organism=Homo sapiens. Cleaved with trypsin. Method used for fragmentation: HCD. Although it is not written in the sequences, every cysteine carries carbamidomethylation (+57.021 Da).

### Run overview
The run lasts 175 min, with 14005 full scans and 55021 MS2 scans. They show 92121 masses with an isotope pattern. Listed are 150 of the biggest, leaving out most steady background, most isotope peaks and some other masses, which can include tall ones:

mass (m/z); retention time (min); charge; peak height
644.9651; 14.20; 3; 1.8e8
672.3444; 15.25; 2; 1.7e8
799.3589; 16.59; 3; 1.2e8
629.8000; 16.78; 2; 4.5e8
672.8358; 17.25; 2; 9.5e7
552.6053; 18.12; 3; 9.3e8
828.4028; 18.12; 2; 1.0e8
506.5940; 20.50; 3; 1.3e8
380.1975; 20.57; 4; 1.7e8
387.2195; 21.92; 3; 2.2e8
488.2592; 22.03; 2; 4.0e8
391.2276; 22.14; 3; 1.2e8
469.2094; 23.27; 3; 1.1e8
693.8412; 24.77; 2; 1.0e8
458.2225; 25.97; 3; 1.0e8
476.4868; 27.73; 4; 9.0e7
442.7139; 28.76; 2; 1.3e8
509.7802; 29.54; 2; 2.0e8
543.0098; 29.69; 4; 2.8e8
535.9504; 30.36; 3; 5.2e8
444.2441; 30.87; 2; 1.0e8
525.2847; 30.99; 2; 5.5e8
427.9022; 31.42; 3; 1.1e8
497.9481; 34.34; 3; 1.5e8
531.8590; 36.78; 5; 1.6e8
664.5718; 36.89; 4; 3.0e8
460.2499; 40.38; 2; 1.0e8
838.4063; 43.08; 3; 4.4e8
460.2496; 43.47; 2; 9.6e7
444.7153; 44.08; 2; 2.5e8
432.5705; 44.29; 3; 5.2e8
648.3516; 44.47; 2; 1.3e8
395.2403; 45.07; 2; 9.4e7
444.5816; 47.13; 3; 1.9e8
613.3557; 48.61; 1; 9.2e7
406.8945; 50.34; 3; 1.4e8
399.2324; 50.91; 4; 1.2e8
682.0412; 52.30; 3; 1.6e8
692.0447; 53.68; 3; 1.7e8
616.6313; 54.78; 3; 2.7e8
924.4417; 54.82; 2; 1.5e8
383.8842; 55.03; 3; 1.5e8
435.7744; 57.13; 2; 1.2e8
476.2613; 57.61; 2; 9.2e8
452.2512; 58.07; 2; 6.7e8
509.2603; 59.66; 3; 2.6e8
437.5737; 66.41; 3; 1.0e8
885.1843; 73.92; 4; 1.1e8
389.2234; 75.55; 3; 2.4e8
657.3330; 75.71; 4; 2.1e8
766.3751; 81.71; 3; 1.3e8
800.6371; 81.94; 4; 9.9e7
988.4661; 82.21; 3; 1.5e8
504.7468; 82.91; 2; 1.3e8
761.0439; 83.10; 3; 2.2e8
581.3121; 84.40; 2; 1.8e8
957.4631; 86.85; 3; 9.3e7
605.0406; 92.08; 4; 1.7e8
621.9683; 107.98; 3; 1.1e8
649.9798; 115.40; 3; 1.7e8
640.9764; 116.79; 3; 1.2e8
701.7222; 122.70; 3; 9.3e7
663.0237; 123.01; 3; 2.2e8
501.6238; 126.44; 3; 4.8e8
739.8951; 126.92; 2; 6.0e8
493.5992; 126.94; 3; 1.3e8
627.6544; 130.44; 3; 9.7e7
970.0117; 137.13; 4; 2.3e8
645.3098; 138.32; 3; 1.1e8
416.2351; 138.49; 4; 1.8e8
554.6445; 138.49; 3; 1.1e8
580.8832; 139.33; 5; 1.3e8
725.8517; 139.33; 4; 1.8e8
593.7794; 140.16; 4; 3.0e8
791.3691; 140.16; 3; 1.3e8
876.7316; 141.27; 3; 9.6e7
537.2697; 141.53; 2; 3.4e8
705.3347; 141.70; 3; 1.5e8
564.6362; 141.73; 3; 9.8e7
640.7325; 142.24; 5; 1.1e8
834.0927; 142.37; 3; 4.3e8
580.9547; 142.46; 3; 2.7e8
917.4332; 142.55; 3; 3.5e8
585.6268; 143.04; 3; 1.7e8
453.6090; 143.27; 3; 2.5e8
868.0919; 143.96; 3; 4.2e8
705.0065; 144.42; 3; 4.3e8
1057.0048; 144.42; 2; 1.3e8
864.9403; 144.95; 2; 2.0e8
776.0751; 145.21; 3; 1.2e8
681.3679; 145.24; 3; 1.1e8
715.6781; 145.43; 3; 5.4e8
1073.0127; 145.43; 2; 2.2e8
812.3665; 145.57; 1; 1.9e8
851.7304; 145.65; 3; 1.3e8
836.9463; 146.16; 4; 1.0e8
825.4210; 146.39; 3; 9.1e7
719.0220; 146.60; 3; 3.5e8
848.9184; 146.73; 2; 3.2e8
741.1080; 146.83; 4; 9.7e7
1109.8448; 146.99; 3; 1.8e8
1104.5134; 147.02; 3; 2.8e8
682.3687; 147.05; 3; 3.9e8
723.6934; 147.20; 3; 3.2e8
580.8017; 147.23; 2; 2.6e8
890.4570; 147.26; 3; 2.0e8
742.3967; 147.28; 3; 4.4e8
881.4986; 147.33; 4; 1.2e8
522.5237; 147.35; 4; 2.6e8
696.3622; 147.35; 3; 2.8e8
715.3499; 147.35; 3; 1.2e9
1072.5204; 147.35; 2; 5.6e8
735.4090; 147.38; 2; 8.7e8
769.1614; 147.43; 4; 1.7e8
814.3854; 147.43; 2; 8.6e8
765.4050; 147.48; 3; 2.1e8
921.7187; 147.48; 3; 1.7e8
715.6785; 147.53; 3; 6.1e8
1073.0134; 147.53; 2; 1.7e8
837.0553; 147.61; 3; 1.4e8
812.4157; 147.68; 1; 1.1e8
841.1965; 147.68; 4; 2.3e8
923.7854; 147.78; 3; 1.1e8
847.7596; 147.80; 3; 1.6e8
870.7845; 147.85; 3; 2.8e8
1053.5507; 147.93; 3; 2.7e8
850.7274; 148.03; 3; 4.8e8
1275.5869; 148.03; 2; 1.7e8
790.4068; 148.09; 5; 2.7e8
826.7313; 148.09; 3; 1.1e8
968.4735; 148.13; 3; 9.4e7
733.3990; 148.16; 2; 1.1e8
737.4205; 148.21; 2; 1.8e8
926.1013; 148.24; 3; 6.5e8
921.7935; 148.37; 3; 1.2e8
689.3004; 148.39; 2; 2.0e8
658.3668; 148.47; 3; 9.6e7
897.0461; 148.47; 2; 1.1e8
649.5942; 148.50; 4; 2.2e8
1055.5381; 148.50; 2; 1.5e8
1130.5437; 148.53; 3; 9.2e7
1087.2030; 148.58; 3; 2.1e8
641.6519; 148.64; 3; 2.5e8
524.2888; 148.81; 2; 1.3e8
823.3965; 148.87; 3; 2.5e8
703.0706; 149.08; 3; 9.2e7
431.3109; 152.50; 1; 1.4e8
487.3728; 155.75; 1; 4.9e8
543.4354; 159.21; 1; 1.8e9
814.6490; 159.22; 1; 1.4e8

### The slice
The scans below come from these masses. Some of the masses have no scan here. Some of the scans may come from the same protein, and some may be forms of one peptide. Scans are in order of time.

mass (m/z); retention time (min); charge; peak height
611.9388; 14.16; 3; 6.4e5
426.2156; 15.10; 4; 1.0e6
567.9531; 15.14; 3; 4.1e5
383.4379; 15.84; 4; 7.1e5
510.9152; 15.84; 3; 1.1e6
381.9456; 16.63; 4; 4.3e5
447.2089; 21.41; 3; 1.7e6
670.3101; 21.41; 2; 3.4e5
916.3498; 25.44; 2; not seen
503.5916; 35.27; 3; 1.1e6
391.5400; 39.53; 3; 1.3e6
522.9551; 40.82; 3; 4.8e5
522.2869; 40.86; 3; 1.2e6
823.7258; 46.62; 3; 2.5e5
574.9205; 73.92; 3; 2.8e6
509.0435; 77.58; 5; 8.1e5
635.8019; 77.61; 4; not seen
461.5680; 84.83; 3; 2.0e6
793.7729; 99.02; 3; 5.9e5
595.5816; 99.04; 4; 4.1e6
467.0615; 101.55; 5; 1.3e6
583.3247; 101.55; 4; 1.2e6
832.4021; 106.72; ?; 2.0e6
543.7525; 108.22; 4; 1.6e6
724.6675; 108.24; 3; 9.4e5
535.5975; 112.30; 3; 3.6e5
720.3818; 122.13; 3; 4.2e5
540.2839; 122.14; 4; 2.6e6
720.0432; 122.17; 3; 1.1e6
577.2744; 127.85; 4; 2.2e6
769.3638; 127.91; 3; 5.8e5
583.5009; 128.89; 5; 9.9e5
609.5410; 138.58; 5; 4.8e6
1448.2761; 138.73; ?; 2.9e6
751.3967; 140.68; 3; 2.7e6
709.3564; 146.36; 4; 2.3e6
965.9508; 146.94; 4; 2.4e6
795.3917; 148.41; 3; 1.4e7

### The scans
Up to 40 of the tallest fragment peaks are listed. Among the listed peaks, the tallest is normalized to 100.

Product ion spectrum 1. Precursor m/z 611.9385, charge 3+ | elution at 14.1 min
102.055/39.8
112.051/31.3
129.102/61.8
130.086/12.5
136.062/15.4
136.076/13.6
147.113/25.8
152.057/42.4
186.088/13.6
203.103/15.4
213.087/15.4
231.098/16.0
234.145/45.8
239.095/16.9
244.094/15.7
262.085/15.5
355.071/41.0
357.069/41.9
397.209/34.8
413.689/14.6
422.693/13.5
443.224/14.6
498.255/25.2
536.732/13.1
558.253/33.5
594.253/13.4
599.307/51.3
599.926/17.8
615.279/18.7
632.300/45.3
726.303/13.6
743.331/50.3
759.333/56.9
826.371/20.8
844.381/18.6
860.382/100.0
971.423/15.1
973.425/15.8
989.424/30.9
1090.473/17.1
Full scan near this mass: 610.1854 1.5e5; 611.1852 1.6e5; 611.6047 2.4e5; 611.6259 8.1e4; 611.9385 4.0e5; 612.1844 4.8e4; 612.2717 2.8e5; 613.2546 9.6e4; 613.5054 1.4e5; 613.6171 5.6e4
Putative IDs:
1. KENADGQTETCTTYSK isolated at M+1: 0.99
Peak annotations:
ion	m/z
immonium E	102.055
y1-H2O	129.102
y1-NH3	130.086
immonium Y	136.076
y1	147.113
internal NA	186.088
internal TT	203.103
internal TE-H2O	213.087
internal TE	231.098
y2	234.145
internal EN	244.094
internal TC	262.085
y3	397.209
b8-H2O²⁺	413.689
b8²⁺	422.693
b4	443.224
y4	498.255
y9-H2O²⁺	536.732
b5	558.253
y5	599.307
b6	615.279
b7-NH3	726.303
b7	743.331
y6	759.333
b8-H2O	826.371
b8	844.381
y7	860.382
y8-H2O	971.423
b9	973.425
y8	989.424
y9	1090.473

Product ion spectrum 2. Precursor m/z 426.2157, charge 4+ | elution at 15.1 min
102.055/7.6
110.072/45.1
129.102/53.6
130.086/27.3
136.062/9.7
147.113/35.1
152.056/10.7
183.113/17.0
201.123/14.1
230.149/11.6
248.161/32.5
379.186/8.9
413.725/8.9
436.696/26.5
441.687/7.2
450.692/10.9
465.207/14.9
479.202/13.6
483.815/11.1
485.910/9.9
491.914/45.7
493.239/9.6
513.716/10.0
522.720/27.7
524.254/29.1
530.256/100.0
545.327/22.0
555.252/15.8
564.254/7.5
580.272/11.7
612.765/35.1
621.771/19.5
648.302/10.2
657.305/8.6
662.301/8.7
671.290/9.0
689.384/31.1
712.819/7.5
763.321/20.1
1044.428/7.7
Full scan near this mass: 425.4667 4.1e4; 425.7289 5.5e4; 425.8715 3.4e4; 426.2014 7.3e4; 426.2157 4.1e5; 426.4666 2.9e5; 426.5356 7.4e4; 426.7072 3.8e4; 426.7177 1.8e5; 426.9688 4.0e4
Putative IDs:
1. LDSSRETSHGSPTVTK: 0.90
Peak annotations:
ion	m/z
immonium E	102.055
immonium H	110.072
y1-H2O	129.102
y1-NH3	130.086
y1	147.113
a2	201.123
y2-H2O	230.149
y2	248.161
y8²⁺	413.725
y14³⁺	491.914
y15³⁺	530.256
y5	545.327
y7	689.384

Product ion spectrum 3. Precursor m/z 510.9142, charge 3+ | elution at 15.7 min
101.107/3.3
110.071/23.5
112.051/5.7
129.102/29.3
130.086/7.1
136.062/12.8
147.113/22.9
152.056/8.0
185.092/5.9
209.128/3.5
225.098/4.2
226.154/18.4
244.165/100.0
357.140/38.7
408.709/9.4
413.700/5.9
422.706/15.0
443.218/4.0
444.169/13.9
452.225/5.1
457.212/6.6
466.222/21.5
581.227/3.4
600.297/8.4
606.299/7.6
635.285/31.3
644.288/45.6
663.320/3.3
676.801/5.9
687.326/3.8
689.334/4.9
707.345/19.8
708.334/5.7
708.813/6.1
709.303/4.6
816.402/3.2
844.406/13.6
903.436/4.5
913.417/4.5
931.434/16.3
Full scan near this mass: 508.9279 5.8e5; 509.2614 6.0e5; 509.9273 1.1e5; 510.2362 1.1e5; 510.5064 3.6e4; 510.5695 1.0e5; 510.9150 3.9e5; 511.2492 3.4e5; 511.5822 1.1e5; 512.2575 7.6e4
Putative IDs:
1. RSQSFTHSPSGDPK: 0.90
Peak annotations:
ion	m/z
immonium K	101.107
immonium H	110.071
y1-H2O	129.102
y1-NH3	130.086
y1	147.113
internal SP	185.092
internal HS	225.098
y2-H2O	226.154
y2	244.165
internal PSGD	357.140
b7-H2O²⁺	413.700
b7²⁺	422.706
b8-H2O²⁺	457.212
b8²⁺	466.222
y6	600.297
b5	606.299
b12-H2O²⁺	635.285
b12²⁺	644.288
y7	687.326
b6-H2O	689.334
b6	707.345
b7	844.406
a8	903.436
b8	931.434

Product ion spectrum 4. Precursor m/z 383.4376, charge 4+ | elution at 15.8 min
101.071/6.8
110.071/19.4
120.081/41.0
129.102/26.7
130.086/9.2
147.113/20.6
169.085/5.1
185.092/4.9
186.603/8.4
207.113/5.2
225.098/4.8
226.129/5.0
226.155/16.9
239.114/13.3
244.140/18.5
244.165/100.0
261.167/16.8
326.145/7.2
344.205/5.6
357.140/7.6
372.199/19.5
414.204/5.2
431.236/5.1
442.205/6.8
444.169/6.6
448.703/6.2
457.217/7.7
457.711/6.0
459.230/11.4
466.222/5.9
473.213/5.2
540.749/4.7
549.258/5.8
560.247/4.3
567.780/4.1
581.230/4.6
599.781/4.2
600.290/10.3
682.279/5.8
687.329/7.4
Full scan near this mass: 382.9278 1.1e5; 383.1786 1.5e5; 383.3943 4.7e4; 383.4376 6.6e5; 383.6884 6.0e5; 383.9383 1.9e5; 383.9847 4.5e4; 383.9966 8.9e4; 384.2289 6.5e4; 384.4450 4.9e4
Same neutral mass as scan 3, at another charge and at about the same time. Recurring here: scan 3's b8²⁺, y1, y2 and y7.
Putative IDs:
1. RSQSFTHSPSGDPK: 0.99
Peak annotations:
ion	m/z
immonium Q	101.071
immonium H	110.071
immonium F	120.081
y1-H2O	129.102
y1-NH3	130.086
y1	147.113
internal SP	185.092
b3²⁺	186.603
internal HS	225.098
b2-H2O	226.129
y2-H2O	226.155
internal TH	239.114
b2	244.140
y2	244.165
internal THS	326.145
a3	344.205
internal PSGD	357.140
b3	372.199
a4	431.236
b4-NH3	442.205
b8-H2O²⁺	457.217
b8-NH3²⁺	457.711
b4	459.230
b8²⁺	466.222
internal SFTH	473.213
b10-H2O²⁺	549.258
y7	687.329

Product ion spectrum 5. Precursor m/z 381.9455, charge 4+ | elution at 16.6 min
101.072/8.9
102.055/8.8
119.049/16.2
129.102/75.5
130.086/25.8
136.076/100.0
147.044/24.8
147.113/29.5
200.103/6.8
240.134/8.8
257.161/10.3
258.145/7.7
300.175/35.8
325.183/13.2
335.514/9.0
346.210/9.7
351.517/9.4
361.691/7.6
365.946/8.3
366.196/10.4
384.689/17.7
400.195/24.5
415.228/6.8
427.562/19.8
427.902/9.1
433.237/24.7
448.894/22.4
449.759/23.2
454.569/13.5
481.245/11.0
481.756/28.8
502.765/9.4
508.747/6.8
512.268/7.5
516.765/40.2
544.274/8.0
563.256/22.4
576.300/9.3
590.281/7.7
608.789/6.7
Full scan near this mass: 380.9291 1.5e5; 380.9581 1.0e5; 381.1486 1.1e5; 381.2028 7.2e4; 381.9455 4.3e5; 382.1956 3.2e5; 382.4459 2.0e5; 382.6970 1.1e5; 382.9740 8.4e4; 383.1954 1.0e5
Putative IDs:
1. YQRDIREAM[Oxidation]AQK: 0.99
Peak annotations:
ion	m/z
immonium Q	101.072
immonium E	102.055
y1-H2O	129.102
y1-NH3	130.086
immonium Y	136.076
y1	147.113
y2-H2O	257.161
y2-NH3	258.145
y3	346.210
precursor-CH4SO⁴⁺	365.946
precursor-CH4SO⁴⁺+i	366.196
internal QRD	400.195
y8-CH4SO²⁺	449.759
y11³⁺	454.569
b7²⁺	481.245
y8²⁺	481.756
b8²⁺	516.765
b4	563.256
b9²⁺	590.281

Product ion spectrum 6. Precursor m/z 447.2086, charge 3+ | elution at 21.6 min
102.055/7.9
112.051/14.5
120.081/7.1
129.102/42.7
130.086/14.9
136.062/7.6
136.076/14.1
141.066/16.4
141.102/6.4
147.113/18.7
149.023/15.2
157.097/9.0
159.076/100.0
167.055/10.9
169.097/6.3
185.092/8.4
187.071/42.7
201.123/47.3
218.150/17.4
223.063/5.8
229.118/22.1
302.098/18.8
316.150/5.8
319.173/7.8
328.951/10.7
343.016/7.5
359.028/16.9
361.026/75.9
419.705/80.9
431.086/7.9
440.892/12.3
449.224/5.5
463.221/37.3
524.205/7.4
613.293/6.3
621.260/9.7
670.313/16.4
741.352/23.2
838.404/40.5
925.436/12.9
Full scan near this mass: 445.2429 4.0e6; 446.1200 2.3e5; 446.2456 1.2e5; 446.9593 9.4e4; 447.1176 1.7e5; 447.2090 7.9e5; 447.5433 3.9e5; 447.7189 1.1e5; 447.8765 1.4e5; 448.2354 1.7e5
Putative IDs:
1. DADLSPAGHEEAK: 0.99
Peak annotations:
ion	m/z
immonium E	102.055
y1-H2O	129.102
y1-NH3	130.086
internal PA-CO	141.102
y1	147.113
internal SP-CO	157.097
a2	159.076
internal PA	169.097
internal SP	185.092
b2	187.071
y2-NH3	201.123
y2	218.150
internal DL	229.118
b3	302.098
internal DLS	316.150
y8²⁺	419.705
y9²⁺	463.221
y5	613.293
internal PAGHEE	621.260
precursor²⁺	670.313
y7	741.352
y8	838.404
y9	925.436

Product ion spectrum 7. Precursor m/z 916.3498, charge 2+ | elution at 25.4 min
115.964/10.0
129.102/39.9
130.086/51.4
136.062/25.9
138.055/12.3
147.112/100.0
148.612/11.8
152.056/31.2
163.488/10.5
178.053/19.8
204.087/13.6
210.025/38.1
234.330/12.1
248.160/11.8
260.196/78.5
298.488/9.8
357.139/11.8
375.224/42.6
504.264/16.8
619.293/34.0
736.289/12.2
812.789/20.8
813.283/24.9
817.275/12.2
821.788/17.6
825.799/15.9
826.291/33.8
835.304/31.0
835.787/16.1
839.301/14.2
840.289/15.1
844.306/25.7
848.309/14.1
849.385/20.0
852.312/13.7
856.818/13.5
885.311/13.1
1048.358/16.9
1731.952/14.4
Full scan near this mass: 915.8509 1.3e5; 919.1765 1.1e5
Putative IDs: unidentified

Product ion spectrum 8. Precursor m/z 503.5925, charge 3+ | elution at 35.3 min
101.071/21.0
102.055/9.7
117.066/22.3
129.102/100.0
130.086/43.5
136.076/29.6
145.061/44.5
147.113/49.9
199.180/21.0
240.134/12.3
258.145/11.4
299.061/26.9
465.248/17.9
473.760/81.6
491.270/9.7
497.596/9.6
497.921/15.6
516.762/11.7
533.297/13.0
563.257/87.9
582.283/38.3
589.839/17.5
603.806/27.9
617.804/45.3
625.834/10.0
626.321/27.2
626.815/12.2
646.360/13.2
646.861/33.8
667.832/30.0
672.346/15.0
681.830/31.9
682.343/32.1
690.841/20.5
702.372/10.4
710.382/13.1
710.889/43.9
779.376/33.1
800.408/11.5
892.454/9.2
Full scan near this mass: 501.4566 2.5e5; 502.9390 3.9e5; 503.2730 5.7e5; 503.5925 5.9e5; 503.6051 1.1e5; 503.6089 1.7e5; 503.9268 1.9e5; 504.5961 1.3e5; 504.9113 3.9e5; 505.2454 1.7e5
Relative to scan 5, the neutral mass is about 16.00 Da lighter. Shared peaks include that scan's b4, b8²⁺ and y1. Shifted by that mass, divided by the ion's charge: scan 5's b9²⁺ to 582.283, y8²⁺ to 473.760.
Putative IDs:
1. YQRDIREAMAQK: 0.90
Peak annotations:
ion	m/z
immonium Q	101.071
immonium E	102.055
y1-H2O	129.102
y1-NH3	130.086
immonium Y	136.076
y1	147.113
y2-NH3	258.145
y8-NH3²⁺	465.248
y8²⁺	473.760
precursor-H2O³⁺	497.596
precursor-NH3³⁺	497.921
b8²⁺	516.762
b4	563.257
b9²⁺	582.283
b10²⁺	617.804
b11²⁺	681.830

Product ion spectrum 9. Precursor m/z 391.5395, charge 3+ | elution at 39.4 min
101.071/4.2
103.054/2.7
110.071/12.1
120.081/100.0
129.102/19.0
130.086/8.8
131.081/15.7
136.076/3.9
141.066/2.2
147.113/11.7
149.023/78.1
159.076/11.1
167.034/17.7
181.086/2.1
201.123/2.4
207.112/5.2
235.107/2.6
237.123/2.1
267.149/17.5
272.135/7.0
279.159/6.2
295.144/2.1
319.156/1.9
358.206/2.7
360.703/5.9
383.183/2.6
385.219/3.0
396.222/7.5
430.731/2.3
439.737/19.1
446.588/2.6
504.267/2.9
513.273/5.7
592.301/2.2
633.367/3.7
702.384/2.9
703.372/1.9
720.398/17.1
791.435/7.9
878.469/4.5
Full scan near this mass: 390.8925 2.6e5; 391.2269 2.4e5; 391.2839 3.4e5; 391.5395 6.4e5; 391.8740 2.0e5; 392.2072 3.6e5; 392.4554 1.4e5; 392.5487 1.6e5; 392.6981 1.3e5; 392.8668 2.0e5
Putative IDs:
1. FFSASSRVGSK: 0.99
Peak annotations:
ion	m/z
immonium F	120.081
y1-H2O	129.102
y1-NH3	130.086
internal SA-CO	131.081
internal SA-H2O	141.066
y1	147.113
internal SA	159.076
internal FS-CO	207.112
internal FS	235.107
a2	267.149
b2	295.144
y7²⁺	360.703
b7-H2O²⁺	383.183
y8²⁺	396.222
y9-H2O²⁺	430.731
y9²⁺	439.737
y10-H2O²⁺	504.267
y10²⁺	513.273
y6	633.367
y7-H2O	702.384
y7-NH3	703.372
y7	720.398
y8	791.435
y9	878.469

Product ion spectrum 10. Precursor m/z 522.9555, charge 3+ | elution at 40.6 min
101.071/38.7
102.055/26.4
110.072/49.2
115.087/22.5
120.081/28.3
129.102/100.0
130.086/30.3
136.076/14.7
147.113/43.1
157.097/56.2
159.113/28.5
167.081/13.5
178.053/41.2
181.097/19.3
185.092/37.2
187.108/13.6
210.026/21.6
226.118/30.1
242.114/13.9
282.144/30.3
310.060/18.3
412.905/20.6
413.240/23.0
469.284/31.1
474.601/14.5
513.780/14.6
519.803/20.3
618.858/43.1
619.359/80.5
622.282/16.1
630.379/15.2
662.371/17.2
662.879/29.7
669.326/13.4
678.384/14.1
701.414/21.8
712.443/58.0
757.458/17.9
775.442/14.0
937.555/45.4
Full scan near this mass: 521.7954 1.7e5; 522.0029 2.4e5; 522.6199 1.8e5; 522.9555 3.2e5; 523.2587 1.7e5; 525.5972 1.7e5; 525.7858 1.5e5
Putative IDs:
1. SGPSPTTPQPLRAQK isolated at M+2: 0.90
Peak annotations:
ion	m/z
immonium Q	101.071
y1-H2O	129.102
y1-NH3	130.086
y1	147.113
b3	242.114
internal PSP	282.144
y8²⁺	469.284
y9²⁺	519.803
y11²⁺	618.858
y11²⁺+i	619.359
y12²⁺	662.371
y6	712.443
y8	937.555

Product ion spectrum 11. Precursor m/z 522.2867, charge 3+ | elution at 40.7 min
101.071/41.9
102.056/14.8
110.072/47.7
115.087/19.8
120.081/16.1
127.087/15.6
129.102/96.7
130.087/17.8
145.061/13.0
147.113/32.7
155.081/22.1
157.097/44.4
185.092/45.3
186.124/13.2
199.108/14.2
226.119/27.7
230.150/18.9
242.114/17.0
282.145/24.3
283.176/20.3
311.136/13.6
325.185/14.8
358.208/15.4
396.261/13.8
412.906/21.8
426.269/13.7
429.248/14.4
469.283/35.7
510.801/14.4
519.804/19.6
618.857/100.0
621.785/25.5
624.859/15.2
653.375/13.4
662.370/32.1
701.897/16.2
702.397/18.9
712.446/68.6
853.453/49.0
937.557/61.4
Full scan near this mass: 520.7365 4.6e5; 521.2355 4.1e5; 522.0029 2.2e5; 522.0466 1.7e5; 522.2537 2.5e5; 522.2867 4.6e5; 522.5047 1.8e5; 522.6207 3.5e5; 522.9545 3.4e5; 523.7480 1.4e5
Putative IDs:
1. SGPSPTTPQPLRAQK: 0.99
Peak annotations:
ion	m/z
immonium Q	101.071
internal GP-CO	127.087
y1-H2O	129.102
y1-NH3	130.087
b2	145.061
y1	147.113
internal GP	155.081
internal PS-CO	157.097
internal PS	185.092
internal PT	199.108
internal PQ	226.119
b3	242.114
internal PSP	282.145
b4-H2O	311.136
y8²⁺	469.283
y9-H2O²⁺	510.801
y9²⁺	519.804
y11²⁺	618.857
y12²⁺	662.370
y13-H2O²⁺	701.897
y13-H2O²⁺+i	702.397
y6	712.446
y8	937.557

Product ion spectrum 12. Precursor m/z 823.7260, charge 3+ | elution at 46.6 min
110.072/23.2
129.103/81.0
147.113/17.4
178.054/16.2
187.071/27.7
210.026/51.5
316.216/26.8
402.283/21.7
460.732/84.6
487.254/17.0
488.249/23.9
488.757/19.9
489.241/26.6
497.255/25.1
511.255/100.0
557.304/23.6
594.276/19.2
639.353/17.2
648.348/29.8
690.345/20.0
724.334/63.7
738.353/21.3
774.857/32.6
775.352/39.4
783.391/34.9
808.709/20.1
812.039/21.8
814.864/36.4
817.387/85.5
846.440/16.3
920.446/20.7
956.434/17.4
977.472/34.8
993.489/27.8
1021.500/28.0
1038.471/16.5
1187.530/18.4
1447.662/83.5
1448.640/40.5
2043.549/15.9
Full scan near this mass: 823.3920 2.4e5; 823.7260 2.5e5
Putative IDs:
1. RSEALPEHTPYCEASNPRPEK isolated at M+1: 0.90
Peak annotations:
ion	m/z
immonium H	110.072
y1-H2O	129.103
y1	147.113
b8²⁺	460.732
b9²⁺	511.255
b5	557.304
y10²⁺	594.276
y12²⁺	724.334
y13²⁺	774.857
y13²⁺+i	775.352
b7	783.391
precursor-H2O³⁺	817.387
y16²⁺	956.434
b9	1021.500
y12	1447.662

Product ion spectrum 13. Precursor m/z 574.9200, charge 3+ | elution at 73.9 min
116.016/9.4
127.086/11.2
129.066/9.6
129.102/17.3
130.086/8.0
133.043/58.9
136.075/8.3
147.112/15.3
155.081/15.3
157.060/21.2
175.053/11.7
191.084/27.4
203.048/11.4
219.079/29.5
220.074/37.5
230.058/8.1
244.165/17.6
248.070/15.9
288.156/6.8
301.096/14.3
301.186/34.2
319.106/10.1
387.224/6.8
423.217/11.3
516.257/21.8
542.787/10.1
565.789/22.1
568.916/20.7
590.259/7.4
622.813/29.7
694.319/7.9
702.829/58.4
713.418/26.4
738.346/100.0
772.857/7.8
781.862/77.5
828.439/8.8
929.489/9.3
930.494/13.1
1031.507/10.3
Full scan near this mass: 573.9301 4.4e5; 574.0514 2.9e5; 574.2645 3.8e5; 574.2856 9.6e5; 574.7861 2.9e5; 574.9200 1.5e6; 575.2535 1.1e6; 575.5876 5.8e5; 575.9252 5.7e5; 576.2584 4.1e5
Putative IDs:
1. CSACNVWRVCEGPK: 0.99
Peak annotations:
ion	m/z
internal GP-CO	127.086
y1-H2O	129.102
y1-NH3	130.086
a1	133.043
y1	147.112
internal GP	155.081
a2	220.074
b2-H2O	230.058
y2	244.165
b2	248.070
b3-H2O	301.096
y3	301.186
b3	319.106
y7²⁺	423.217
y8²⁺	516.257
y9²⁺	565.789
precursor-H2O³⁺	568.916
y5	590.259
y10²⁺	622.813
y11-NH3²⁺	694.319
y11²⁺	702.829
y12²⁺	738.346
y13-H2O²⁺	772.857
y13²⁺	781.862
y8	1031.507

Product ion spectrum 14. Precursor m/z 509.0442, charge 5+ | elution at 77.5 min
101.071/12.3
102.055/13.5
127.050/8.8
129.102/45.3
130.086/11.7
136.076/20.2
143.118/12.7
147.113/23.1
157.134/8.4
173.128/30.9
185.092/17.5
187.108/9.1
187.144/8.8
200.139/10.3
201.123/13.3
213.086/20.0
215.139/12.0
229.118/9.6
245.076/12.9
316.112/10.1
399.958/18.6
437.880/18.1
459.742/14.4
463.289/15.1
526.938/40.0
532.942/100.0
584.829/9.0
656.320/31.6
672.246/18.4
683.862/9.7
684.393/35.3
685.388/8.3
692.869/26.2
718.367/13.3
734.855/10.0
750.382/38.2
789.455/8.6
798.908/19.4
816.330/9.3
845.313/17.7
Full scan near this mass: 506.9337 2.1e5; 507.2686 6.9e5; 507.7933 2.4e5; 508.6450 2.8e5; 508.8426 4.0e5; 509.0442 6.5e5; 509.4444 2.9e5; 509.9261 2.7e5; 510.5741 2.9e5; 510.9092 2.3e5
Putative IDs:
1. GDVEEDEAVPDSEQDIKPRFHK isolated at M+1: 0.90
Peak annotations:
ion	m/z
immonium Q	101.071
immonium E	102.055
y1-H2O	129.102
y1-NH3	130.086
y1	147.113
internal DEA	316.112
y7²⁺	463.289
y13³⁺	532.942
y9²⁺	584.829
internal PDSEQD	672.246
y11-H2O²⁺	683.862
y5	684.393
y11²⁺	692.869
y12²⁺	750.382
y13²⁺	798.908
b8	845.313

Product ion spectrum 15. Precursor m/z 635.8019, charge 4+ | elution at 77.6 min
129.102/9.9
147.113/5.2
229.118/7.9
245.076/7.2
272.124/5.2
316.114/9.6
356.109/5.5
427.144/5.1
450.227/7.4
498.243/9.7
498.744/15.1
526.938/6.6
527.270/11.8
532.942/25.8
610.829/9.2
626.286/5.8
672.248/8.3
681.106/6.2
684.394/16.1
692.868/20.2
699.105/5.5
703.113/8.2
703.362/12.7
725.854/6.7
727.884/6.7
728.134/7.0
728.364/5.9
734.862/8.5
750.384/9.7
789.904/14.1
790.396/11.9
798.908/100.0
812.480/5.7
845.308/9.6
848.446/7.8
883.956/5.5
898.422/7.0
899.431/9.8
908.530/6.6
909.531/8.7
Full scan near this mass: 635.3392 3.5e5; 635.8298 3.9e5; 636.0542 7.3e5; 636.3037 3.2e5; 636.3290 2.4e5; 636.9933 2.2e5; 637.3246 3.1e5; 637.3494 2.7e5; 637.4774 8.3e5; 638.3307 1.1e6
Putative IDs:
1. GDVEEDEAVPDSEQDIKPRFHK: 0.90
Peak annotations:
ion	m/z
y1-H2O	129.102
y1	147.113
internal VE	229.118
internal ED	245.076
b3	272.124
internal DEA	316.114
y13³⁺	532.942
internal PDSEQD	672.248
y5	684.394
y11²⁺	692.868
y12²⁺	750.384
y13-H2O²⁺	789.904
y13-NH3²⁺	790.396
y13²⁺	798.908
y6	812.480
b8	845.308
y14²⁺	848.446
y15²⁺	883.956

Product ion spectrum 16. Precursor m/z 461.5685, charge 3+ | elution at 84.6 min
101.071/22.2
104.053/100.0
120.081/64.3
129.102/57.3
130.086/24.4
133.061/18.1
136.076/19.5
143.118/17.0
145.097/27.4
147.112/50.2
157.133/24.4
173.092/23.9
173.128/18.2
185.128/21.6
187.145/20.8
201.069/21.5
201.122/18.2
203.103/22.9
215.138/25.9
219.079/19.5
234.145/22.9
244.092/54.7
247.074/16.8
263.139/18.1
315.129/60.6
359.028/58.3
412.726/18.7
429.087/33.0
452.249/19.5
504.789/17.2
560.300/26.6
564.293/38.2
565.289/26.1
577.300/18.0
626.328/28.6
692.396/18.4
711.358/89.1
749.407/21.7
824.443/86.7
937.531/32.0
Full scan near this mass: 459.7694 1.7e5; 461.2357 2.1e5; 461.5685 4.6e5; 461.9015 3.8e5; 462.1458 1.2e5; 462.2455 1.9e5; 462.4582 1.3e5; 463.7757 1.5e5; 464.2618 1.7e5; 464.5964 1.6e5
Putative IDs:
1. MDQAIIFCRTK: 0.99
Peak annotations:
ion	m/z
immonium Q	101.071
immonium M	104.053
immonium F	120.081
y1-H2O	129.102
y1-NH3	130.086
y1	147.112
internal AI-CO	157.133
internal AI	185.128
a2	219.079
internal DQ	244.092
b2	247.074
internal DQA	315.129
y6²⁺	412.726
y8²⁺	504.789
y9-NH3²⁺	560.300
y4	564.293
y10²⁺	626.328
y5	711.358
y6	824.443
y7	937.531

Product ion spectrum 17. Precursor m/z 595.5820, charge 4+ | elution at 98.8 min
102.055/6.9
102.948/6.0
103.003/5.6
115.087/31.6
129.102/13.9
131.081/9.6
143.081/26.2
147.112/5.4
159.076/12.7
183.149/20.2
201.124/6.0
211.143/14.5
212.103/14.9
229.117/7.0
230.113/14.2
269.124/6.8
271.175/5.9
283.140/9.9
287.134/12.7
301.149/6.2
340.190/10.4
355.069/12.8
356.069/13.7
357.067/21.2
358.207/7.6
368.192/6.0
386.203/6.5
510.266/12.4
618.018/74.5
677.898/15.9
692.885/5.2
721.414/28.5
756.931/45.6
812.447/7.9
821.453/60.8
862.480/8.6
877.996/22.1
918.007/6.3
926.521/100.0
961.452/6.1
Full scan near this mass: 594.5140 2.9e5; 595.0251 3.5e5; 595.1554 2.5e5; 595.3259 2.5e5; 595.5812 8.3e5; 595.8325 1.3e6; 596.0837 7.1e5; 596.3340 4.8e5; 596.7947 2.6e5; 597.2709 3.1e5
Putative IDs:
1. AASAAGVPLEASGEQVRLQRQIK: 0.90
Peak annotations:
ion	m/z
immonium E	102.055
a2	115.087
y1-H2O	129.102
internal AS-CO	131.081
b2	143.081
y1	147.112
internal AS	159.076
internal PL-CO	183.149
internal PL	211.143
b3-H2O	212.103
b3	230.113
b4-H2O	283.140
internal SAAG	287.134
b4	301.149
b7-H2O	510.266
y16³⁺	618.018
y11²⁺	677.898
y12²⁺	721.414
y13²⁺	756.931
y14-H2O²⁺	812.447
y14²⁺	821.453
y15²⁺	877.996
y16-NH3²⁺	918.007
y16²⁺	926.521

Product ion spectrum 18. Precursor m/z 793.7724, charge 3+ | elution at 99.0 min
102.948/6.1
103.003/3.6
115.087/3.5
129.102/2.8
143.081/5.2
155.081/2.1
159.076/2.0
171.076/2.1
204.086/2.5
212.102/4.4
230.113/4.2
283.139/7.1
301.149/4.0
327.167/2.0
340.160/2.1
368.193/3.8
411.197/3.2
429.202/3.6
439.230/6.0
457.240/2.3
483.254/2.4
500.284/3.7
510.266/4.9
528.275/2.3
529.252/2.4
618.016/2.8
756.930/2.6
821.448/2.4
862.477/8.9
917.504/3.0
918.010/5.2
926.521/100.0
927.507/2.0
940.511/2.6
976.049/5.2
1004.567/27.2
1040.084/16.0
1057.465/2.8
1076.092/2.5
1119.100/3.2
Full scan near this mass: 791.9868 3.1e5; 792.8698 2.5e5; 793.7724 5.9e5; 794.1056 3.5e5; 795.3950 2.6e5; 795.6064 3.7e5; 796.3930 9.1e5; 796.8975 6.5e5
The same neutral mass as scan 17, at another charge and at about the same time. Recurring here: scan 17's b2, b3, b4, y13²⁺, y14²⁺ and y16²⁺.
Putative IDs:
1. AASAAGVPLEASGEQVRLQRQIK: 0.90
Peak annotations:
ion	m/z
a2	115.087
y1-H2O	129.102
b2	143.081
internal AS	159.076
b3-H2O	212.102
b3	230.113
b4-H2O	283.139
b4	301.149
b6-H2O	411.197
b6	429.202
a7	500.284
b7-H2O	510.266
b7	528.275
y13²⁺	756.930
y14²⁺	821.448
y16-H2O²⁺	917.504
y16-NH3²⁺	918.010
y16²⁺	926.521
y17²⁺	976.049
y18²⁺	1004.567
y19²⁺	1040.084
y21²⁺	1119.100

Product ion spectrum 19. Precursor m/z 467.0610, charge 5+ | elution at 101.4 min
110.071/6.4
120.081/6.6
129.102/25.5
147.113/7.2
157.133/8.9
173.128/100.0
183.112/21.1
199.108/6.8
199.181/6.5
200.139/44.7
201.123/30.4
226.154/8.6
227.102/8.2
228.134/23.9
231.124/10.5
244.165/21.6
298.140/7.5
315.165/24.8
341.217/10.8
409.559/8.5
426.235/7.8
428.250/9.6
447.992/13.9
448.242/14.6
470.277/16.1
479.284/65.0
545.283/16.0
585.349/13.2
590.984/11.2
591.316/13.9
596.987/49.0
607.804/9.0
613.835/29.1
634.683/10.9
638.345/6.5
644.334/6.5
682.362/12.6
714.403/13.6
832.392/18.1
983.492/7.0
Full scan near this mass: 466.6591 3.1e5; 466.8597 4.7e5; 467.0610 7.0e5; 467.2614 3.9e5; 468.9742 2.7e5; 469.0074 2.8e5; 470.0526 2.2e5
Putative IDs:
1. SLNLLPEAKHPGDPQRGFKPK isolated at M+2: 0.90
Peak annotations:
ion	m/z
immonium H	110.071
immonium F	120.081
y1-H2O	129.102
y1	147.113
a2	173.128
b2-H2O	183.112
internal PE-CO	199.108
internal AK	200.139
b2	201.123
y2-H2O	226.154
internal PE	227.102
internal LN	228.134
y2	244.165
b3-NH3	298.140
b3	315.165
internal LNL	341.217
y11³⁺	409.559
internal PEAK	426.235
b4	428.250
y8²⁺	479.284
y16³⁺	596.987
y11²⁺	613.835
y17³⁺	634.683
y12²⁺	682.362
internal PQRGFK	714.403

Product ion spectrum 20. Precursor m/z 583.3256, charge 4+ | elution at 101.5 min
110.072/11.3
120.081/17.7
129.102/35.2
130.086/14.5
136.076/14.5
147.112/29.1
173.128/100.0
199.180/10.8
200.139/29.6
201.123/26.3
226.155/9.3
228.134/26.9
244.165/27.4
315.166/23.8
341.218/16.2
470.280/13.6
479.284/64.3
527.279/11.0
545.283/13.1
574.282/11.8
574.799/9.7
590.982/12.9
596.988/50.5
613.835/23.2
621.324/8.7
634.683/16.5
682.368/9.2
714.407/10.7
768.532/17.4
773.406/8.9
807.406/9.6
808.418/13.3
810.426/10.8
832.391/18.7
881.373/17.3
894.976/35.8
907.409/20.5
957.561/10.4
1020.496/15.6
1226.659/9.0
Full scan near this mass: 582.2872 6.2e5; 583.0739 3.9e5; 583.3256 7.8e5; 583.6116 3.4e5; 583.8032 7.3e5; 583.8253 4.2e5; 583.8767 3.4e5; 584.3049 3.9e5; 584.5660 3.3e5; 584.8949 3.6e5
Putative IDs:
1. SLNLLPEAKHPGDPQRGFKPK isolated at M+1: 0.90
Peak annotations:
ion	m/z
immonium H	110.072
immonium F	120.081
y1-H2O	129.102
y1-NH3	130.086
y1	147.112
a2	173.128
internal AK	200.139
b2	201.123
y2-H2O	226.155
internal LN	228.134
y2	244.165
b3	315.166
internal LNL	341.218
y8²⁺	479.284
y16³⁺	596.988
y11²⁺	613.835
y17³⁺	634.683
y12²⁺	682.368
internal PQRGFK	714.407
y16²⁺	894.976
y8	957.561
y11	1226.659

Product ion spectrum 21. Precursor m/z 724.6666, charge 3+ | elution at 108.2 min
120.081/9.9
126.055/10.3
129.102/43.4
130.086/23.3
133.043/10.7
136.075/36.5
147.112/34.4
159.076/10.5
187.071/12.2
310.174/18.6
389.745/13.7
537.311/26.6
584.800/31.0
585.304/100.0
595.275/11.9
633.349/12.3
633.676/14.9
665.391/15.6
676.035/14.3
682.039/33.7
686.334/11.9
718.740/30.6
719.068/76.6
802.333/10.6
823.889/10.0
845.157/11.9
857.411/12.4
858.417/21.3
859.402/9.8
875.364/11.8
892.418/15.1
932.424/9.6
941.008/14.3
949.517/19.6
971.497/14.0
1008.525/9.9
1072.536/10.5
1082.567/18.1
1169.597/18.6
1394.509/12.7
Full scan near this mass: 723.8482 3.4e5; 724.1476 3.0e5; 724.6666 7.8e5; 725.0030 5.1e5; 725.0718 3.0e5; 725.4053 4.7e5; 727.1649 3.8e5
Putative IDs:
1. DATTHFETTCDDIKNIYK: 0.99
Peak annotations:
ion	m/z
immonium F	120.081
y1-H2O	129.102
y1-NH3	130.086
immonium C(cam)	133.043
immonium Y	136.075
y1	147.112
a2	159.076
b2	187.071
y2	310.174
y6²⁺	389.745
y4	537.311
y5	665.391
b7	802.333
y13²⁺	823.889
b15²⁺	875.364
y14²⁺	892.418
y8	1008.525
b12	1394.509

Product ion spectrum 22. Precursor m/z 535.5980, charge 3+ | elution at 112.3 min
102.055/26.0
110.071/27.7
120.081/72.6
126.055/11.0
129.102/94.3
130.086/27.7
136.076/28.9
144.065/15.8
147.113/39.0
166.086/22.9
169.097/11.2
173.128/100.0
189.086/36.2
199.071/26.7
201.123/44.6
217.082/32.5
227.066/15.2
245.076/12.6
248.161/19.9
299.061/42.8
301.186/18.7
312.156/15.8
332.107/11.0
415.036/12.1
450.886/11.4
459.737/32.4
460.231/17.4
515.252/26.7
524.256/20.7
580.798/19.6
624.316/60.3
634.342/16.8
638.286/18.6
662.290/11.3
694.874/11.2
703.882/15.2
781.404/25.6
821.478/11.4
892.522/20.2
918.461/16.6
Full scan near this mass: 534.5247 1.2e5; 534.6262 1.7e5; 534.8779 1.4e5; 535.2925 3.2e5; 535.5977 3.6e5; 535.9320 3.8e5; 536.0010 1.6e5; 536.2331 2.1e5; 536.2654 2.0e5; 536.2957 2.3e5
Putative IDs:
1. EDISIEHFEGTVTK: 0.99
Peak annotations:
ion	m/z
a1	102.055
immonium H	110.071
immonium F	120.081
y1-H2O	129.102
y1-NH3	130.086
y1	147.113
internal IS-CO	173.128
internal IS	201.123
a2	217.082
b2-H2O	227.066
b2	245.076
y2	248.161
y8²⁺	459.737
y9-H2O²⁺	515.252
y9²⁺	524.256
y10²⁺	580.798
y11²⁺	624.316
y6	634.342
y7	781.404
y8	918.461

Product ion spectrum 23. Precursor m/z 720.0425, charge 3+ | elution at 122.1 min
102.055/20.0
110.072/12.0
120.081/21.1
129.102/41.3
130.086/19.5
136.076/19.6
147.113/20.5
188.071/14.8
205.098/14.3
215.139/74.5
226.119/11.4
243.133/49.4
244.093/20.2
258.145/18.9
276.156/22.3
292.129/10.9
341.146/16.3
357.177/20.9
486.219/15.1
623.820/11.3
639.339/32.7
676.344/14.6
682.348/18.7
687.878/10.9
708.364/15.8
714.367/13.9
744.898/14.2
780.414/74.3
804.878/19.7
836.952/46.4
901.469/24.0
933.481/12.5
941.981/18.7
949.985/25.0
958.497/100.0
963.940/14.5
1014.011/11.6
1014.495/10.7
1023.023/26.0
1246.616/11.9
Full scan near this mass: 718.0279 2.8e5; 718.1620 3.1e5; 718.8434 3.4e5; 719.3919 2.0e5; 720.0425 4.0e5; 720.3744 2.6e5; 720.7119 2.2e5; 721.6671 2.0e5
Putative IDs:
1. LENELANKEAILRQMEEK: 0.99
Peak annotations:
ion	m/z
immonium E	102.055
y1-H2O	129.102
y1-NH3	130.086
y1	147.113
a2	215.139
b2	243.133
internal EN	244.093
y2-H2O	258.145
y2	276.156
b3	357.177
b4	486.219
y10²⁺	623.820
y16³⁺	639.339
y17³⁺	682.348
y11²⁺	687.878
precursor-NH3³⁺	714.367
y12²⁺	744.898
y13²⁺	780.414
y14²⁺	836.952
y15²⁺	901.469
y7	933.481
b16²⁺	941.981
y16-NH3²⁺	949.985
y16²⁺	958.497
y17-H2O²⁺	1014.011
y17-NH3²⁺	1014.495
y17²⁺	1023.023

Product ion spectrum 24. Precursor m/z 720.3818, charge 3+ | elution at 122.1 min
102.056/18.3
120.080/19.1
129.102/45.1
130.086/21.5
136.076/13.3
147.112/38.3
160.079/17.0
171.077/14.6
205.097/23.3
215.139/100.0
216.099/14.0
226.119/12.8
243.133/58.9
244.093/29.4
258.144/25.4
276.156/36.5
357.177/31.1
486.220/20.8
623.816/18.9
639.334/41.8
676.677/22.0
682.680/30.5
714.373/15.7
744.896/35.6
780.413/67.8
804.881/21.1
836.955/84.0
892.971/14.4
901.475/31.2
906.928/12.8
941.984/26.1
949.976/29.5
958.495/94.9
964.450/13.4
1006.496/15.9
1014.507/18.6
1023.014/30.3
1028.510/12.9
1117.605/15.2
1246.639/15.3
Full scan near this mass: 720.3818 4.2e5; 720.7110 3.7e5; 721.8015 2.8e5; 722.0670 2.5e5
Putative IDs:
1. LENELANKEAILRQMEEK isolated at M+1: 0.90
Peak annotations:
ion	m/z
immonium E	102.056
y1-H2O	129.102
y1-NH3	130.086
y1	147.112
a2	215.139
internal EN-CO	216.099
b2	243.133
internal EN	244.093
y2-H2O	258.144
y2	276.156
b3	357.177
b4	486.220
y10²⁺	623.816
y16³⁺	639.334
precursor-NH3³⁺	714.373
y12²⁺	744.896
y13²⁺	780.413
y14²⁺	836.955
y15-NH3²⁺	892.971
y15²⁺	901.475
b16²⁺	941.984
y16-NH3²⁺	949.976
y16²⁺	958.495
b17²⁺	1006.496
y17-NH3²⁺	1014.507
y17²⁺	1023.014
y9	1117.605
y10	1246.639

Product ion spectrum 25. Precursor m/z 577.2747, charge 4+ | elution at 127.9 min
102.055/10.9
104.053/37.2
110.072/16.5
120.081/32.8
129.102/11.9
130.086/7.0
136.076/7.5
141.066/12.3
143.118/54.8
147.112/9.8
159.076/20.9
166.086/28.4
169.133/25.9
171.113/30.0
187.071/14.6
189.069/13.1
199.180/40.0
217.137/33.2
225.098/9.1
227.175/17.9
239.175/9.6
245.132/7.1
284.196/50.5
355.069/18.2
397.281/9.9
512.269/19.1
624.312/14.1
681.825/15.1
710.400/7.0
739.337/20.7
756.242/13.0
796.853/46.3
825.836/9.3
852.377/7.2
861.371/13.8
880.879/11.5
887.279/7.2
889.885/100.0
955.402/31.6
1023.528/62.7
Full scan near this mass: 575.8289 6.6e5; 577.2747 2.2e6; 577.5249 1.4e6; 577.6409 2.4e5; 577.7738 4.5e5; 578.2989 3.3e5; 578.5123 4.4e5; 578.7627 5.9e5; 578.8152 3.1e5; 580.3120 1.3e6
Putative IDs:
1. GIIIMGEDDDSHPSEMRLYK: 0.99
Peak annotations:
ion	m/z
immonium E	102.055
immonium M	104.053
immonium H	110.072
y1-H2O	129.102
y1-NH3	130.086
immonium Y	136.076
a2	143.118
y1	147.112
internal GE-CO	159.076
b2	171.113
internal GE	187.071
internal MG	189.069
internal II-CO	199.180
internal IM-CO	217.137
internal SH	225.098
internal II	227.175
internal IM	245.132
b3	284.196
b4	397.281
y8²⁺	512.269
y10²⁺	624.312
y11²⁺	681.825
y5	710.400
y12²⁺	739.337
y13²⁺	796.853
y14²⁺	861.371
y15-H2O²⁺	880.879
y15²⁺	889.885
y16²⁺	955.402
y8	1023.528

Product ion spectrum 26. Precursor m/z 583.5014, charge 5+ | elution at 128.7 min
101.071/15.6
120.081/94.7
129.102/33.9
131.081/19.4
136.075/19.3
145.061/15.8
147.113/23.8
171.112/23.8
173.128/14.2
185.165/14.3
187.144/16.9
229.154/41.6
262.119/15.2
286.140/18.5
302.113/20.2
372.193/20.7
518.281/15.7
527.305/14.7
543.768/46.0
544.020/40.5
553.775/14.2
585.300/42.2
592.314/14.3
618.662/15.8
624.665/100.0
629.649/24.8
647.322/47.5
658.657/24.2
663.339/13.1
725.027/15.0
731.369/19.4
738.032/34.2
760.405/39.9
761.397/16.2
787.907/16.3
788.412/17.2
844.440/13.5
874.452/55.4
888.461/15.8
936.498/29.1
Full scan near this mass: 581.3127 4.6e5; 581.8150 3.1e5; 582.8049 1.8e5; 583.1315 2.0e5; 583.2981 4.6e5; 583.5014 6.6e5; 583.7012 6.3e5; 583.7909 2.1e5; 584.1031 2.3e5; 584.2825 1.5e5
Putative IDs:
1. VADWLVQNDPSLLHRVGPGDDRHSTK isolated at M+1: 0.90
Peak annotations:
ion	m/z
immonium Q	101.071
y1-H2O	129.102
y1	147.113
b2	171.112
b3	286.140
y6²⁺	372.193
b5	585.300
y16³⁺	592.314
y17³⁺	624.665
y13²⁺	731.369
y14²⁺	787.907
y14²⁺+i	788.412
y17²⁺	936.498

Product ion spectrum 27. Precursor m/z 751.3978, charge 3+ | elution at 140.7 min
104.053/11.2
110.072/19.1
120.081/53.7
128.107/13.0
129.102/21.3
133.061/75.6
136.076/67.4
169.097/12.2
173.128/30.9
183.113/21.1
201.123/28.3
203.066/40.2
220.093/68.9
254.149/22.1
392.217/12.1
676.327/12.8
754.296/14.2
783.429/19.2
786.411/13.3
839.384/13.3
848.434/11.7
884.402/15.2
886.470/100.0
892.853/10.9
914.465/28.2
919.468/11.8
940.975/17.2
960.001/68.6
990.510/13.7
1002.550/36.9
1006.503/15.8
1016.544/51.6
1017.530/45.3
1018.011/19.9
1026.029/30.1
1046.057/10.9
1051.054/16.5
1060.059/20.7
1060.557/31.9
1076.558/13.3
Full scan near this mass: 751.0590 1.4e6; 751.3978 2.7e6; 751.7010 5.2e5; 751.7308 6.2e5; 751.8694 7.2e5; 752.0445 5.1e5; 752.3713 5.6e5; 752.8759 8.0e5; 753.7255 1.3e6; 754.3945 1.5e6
Putative IDs:
1. VTAVDVSTNRSVRASIDFLSN isolated at M+1: 0.90
Peak annotations:
ion	m/z
immonium F	120.081
y1	133.061
a2	173.128
b2-H2O	183.113
b2	201.123
y2-NH3	203.066
y2	220.093
b3-H2O	254.149
b17²⁺	886.470
y17²⁺	940.975
b18²⁺	960.001
y18²⁺	990.510
b19²⁺	1016.544
y19²⁺	1026.029
b20-H2O²⁺	1051.054
b20²⁺	1060.059
b20²⁺+i	1060.557
y20²⁺	1076.558

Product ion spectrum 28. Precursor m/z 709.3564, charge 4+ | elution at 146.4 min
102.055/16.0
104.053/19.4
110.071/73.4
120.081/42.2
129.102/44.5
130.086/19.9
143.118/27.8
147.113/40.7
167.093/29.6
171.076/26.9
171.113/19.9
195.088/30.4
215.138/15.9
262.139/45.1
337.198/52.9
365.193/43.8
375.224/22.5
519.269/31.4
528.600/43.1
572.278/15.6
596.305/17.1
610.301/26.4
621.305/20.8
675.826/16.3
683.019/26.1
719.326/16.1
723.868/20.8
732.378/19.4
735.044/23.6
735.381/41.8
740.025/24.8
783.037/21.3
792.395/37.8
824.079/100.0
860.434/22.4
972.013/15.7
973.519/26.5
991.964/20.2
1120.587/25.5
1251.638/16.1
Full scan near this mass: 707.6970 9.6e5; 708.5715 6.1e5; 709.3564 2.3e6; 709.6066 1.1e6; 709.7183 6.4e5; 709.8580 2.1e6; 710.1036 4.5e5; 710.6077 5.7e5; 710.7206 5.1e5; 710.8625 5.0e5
Putative IDs:
1. VAGHPLAQNERCLHMFLQDEIIDK: 0.99
Peak annotations:
ion	m/z
immonium E	102.055
immonium M	104.053
immonium H	110.071
immonium F	120.081
y1-H2O	129.102
y1-NH3	130.086
a2	143.118
y1	147.113
internal GH-CO	167.093
b2	171.113
internal GH	195.088
y2	262.139
a4	337.198
b4	365.193
y3	375.224
b14³⁺	528.600
b15³⁺	572.278
b16³⁺	621.305
b13²⁺	723.868
y6	732.378
b19³⁺	740.025
b20³⁺	783.037
b14²⁺	792.395
y20³⁺	824.079
y7	860.434
y8	973.519
y9	1120.587
y10	1251.638

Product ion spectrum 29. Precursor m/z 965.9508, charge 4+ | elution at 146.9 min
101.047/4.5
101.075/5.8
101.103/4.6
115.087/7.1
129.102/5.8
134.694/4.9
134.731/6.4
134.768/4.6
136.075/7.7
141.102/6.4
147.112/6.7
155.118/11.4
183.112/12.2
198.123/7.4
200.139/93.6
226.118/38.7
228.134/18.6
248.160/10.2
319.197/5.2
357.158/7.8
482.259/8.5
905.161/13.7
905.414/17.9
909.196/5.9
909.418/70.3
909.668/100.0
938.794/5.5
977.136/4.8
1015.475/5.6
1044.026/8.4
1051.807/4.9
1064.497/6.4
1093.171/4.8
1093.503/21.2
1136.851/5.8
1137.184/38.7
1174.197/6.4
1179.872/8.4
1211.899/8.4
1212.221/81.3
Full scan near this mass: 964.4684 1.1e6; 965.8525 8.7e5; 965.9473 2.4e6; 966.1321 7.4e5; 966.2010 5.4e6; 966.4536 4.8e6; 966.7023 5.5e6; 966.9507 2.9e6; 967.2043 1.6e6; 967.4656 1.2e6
Putative IDs:
1. NIPQMSFDDTEREPDQTFSLNRDLTGELEYATK: 0.60
Peak annotations:
ion	m/z
y1-H2O	129.102
immonium Y	136.075
y1	147.112
a2	200.139
b2	228.134
y2	248.160
y3	319.197
internal PQM	357.158
y4	482.259
y28³⁺	1093.171
y29³⁺	1136.851
y31³⁺	1211.899

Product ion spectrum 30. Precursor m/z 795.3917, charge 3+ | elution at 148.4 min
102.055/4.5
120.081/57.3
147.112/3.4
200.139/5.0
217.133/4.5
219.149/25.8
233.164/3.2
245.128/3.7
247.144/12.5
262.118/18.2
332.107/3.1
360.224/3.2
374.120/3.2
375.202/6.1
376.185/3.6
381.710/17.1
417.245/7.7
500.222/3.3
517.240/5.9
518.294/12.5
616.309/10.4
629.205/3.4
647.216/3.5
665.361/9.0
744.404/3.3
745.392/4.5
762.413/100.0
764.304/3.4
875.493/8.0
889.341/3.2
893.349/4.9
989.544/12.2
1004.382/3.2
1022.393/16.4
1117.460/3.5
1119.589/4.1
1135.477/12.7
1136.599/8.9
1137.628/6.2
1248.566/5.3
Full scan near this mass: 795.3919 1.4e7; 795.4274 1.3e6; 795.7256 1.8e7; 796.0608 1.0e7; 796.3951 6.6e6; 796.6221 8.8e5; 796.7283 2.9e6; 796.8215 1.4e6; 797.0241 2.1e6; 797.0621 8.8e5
Putative IDs:
1. FVESDADEELLFNIPFTGNVK: 0.99
Peak annotations:
ion	m/z
immonium E	102.055
immonium F	120.081
y1	147.112
internal PF-CO	217.133
a2	219.149
internal PF	245.128
b2	247.144
internal FN	262.118
internal ESD	332.107
y3	360.224
internal DEE	374.120
internal LFN	375.202
b3	376.185
y7²⁺	381.710
y4	417.245
internal PFTGN	517.240
y5	518.294
internal PFTGNV	616.309
y6	665.361
y7-H2O	744.404
y7-NH3	745.392
y7	762.413
b7	764.304
y8	875.493
b8	893.349
y9	989.544
b9-H2O	1004.382
b9	1022.393
b10-H2O	1117.460
y10-NH3	1119.589
b10	1135.477
y10	1136.599
b11	1248.566

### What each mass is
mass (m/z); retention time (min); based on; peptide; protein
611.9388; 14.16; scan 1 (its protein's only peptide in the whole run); KENADGQTETCTTYSK isolated at M+1; PHAF1 (rests on one peptide)
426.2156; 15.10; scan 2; LDSSRETSHGSPTVTK; NCOA7
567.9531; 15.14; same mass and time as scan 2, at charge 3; LDSSRETSHGSPTVTK; NCOA7
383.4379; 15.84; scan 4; RSQSFTHSPSGDPK; CEP170B
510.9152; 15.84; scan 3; RSQSFTHSPSGDPK; CEP170B
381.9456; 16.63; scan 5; YQRDIREAM[Oxidation]AQK; PPFIA2
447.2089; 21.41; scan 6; DADLSPAGHEEAK; PGAM1 (or a close relative)
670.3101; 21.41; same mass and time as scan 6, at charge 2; DADLSPAGHEEAK; PGAM1 (or a close relative)
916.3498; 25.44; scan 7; unassigned; -
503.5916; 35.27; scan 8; YQRDIREAMAQK; PPFIA2
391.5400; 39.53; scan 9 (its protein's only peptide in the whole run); FFSASSRVGSK; RABGEF1 (rests on one peptide)
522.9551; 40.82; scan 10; SGPSPTTPQPLRAQK isolated at M+2; CEP170B
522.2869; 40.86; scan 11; SGPSPTTPQPLRAQK; CEP170B
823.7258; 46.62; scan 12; RSEALPEHTPYCEASNPRPEK isolated at M+1; CEP170B
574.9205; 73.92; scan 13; CSACNVWRVCEGPK; CSDE1
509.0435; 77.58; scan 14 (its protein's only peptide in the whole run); GDVEEDEAVPDSEQDIKPRFHK isolated at M+1; TNPO2 (rests on one peptide)
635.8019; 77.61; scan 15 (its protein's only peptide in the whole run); GDVEEDEAVPDSEQDIKPRFHK; TNPO2 (rests on one peptide)
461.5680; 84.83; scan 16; MDQAIIFCRTK; DDX1
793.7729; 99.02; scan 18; AASAAGVPLEASGEQVRLQRQIK; CEP170B
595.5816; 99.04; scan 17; AASAAGVPLEASGEQVRLQRQIK; CEP170B
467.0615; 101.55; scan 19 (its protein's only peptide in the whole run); SLNLLPEAKHPGDPQRGFKPK isolated at M+2; APBA2 (rests on one peptide)
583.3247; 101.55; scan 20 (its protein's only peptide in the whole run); SLNLLPEAKHPGDPQRGFKPK isolated at M+1; APBA2 (rests on one peptide)
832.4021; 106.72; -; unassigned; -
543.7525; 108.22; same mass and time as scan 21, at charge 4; DATTHFETTCDDIKNIYK; GDI2
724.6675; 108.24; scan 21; DATTHFETTCDDIKNIYK; GDI2
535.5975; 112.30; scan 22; EDISIEHFEGTVTK; CSDE1
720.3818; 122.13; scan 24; LENELANKEAILRQMEEK isolated at M+1; PPFIA2
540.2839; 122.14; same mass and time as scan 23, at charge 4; LENELANKEAILRQMEEK; PPFIA2
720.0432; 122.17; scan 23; LENELANKEAILRQMEEK; PPFIA2
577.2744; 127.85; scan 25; GIIIMGEDDDSHPSEMRLYK; PITHD1
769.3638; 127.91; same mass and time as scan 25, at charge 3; GIIIMGEDDDSHPSEMRLYK; PITHD1
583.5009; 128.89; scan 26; VADWLVQNDPSLLHRVGPGDDRHSTK isolated at M+1; CEP170B
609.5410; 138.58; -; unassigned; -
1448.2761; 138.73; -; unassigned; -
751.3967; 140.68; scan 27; VTAVDVSTNRSVRASIDFLSN isolated at M+1; HSPA12B
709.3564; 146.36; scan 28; VAGHPLAQNERCLHMFLQDEIIDK; SNX3
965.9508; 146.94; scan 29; NIPQMSFDDTEREPDQTFSLNRDLTGELEYATK (uncertain); PITHD1, if the peptide is right
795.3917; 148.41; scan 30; FVESDADEELLFNIPFTGNVK; PITHD1

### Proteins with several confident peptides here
- Scans 3, 4, 10, 11, 12, 17, 18 and 26: 5 peptides of Centrosomal protein of 170 kDa protein B (CEP170B, Q9Y4F5). These scans cover residues 130-150, 314-339, 369-391, 418-431 and 969-983 of its 1589 residues.
- Scans 5, 8, 23 and 24: 2 peptides of Liprin-alpha-2 (PPFIA2, O75334). These scans cover residues 322-333 and 364-381 of its 1257 residues.
- Scans 13 and 22: 2 peptides of Cold shock domain-containing protein E1 (CSDE1, O75534). These scans cover residues 256-269 and 730-743 of its 798 residues.
- Scans 25 and 30: 2 peptides of PITH domain-containing protein 1 (PITHD1, Q9GZP4). These scans cover residues 67-87 and 90-109 of its 211 residues. Scan 29 may belong here too.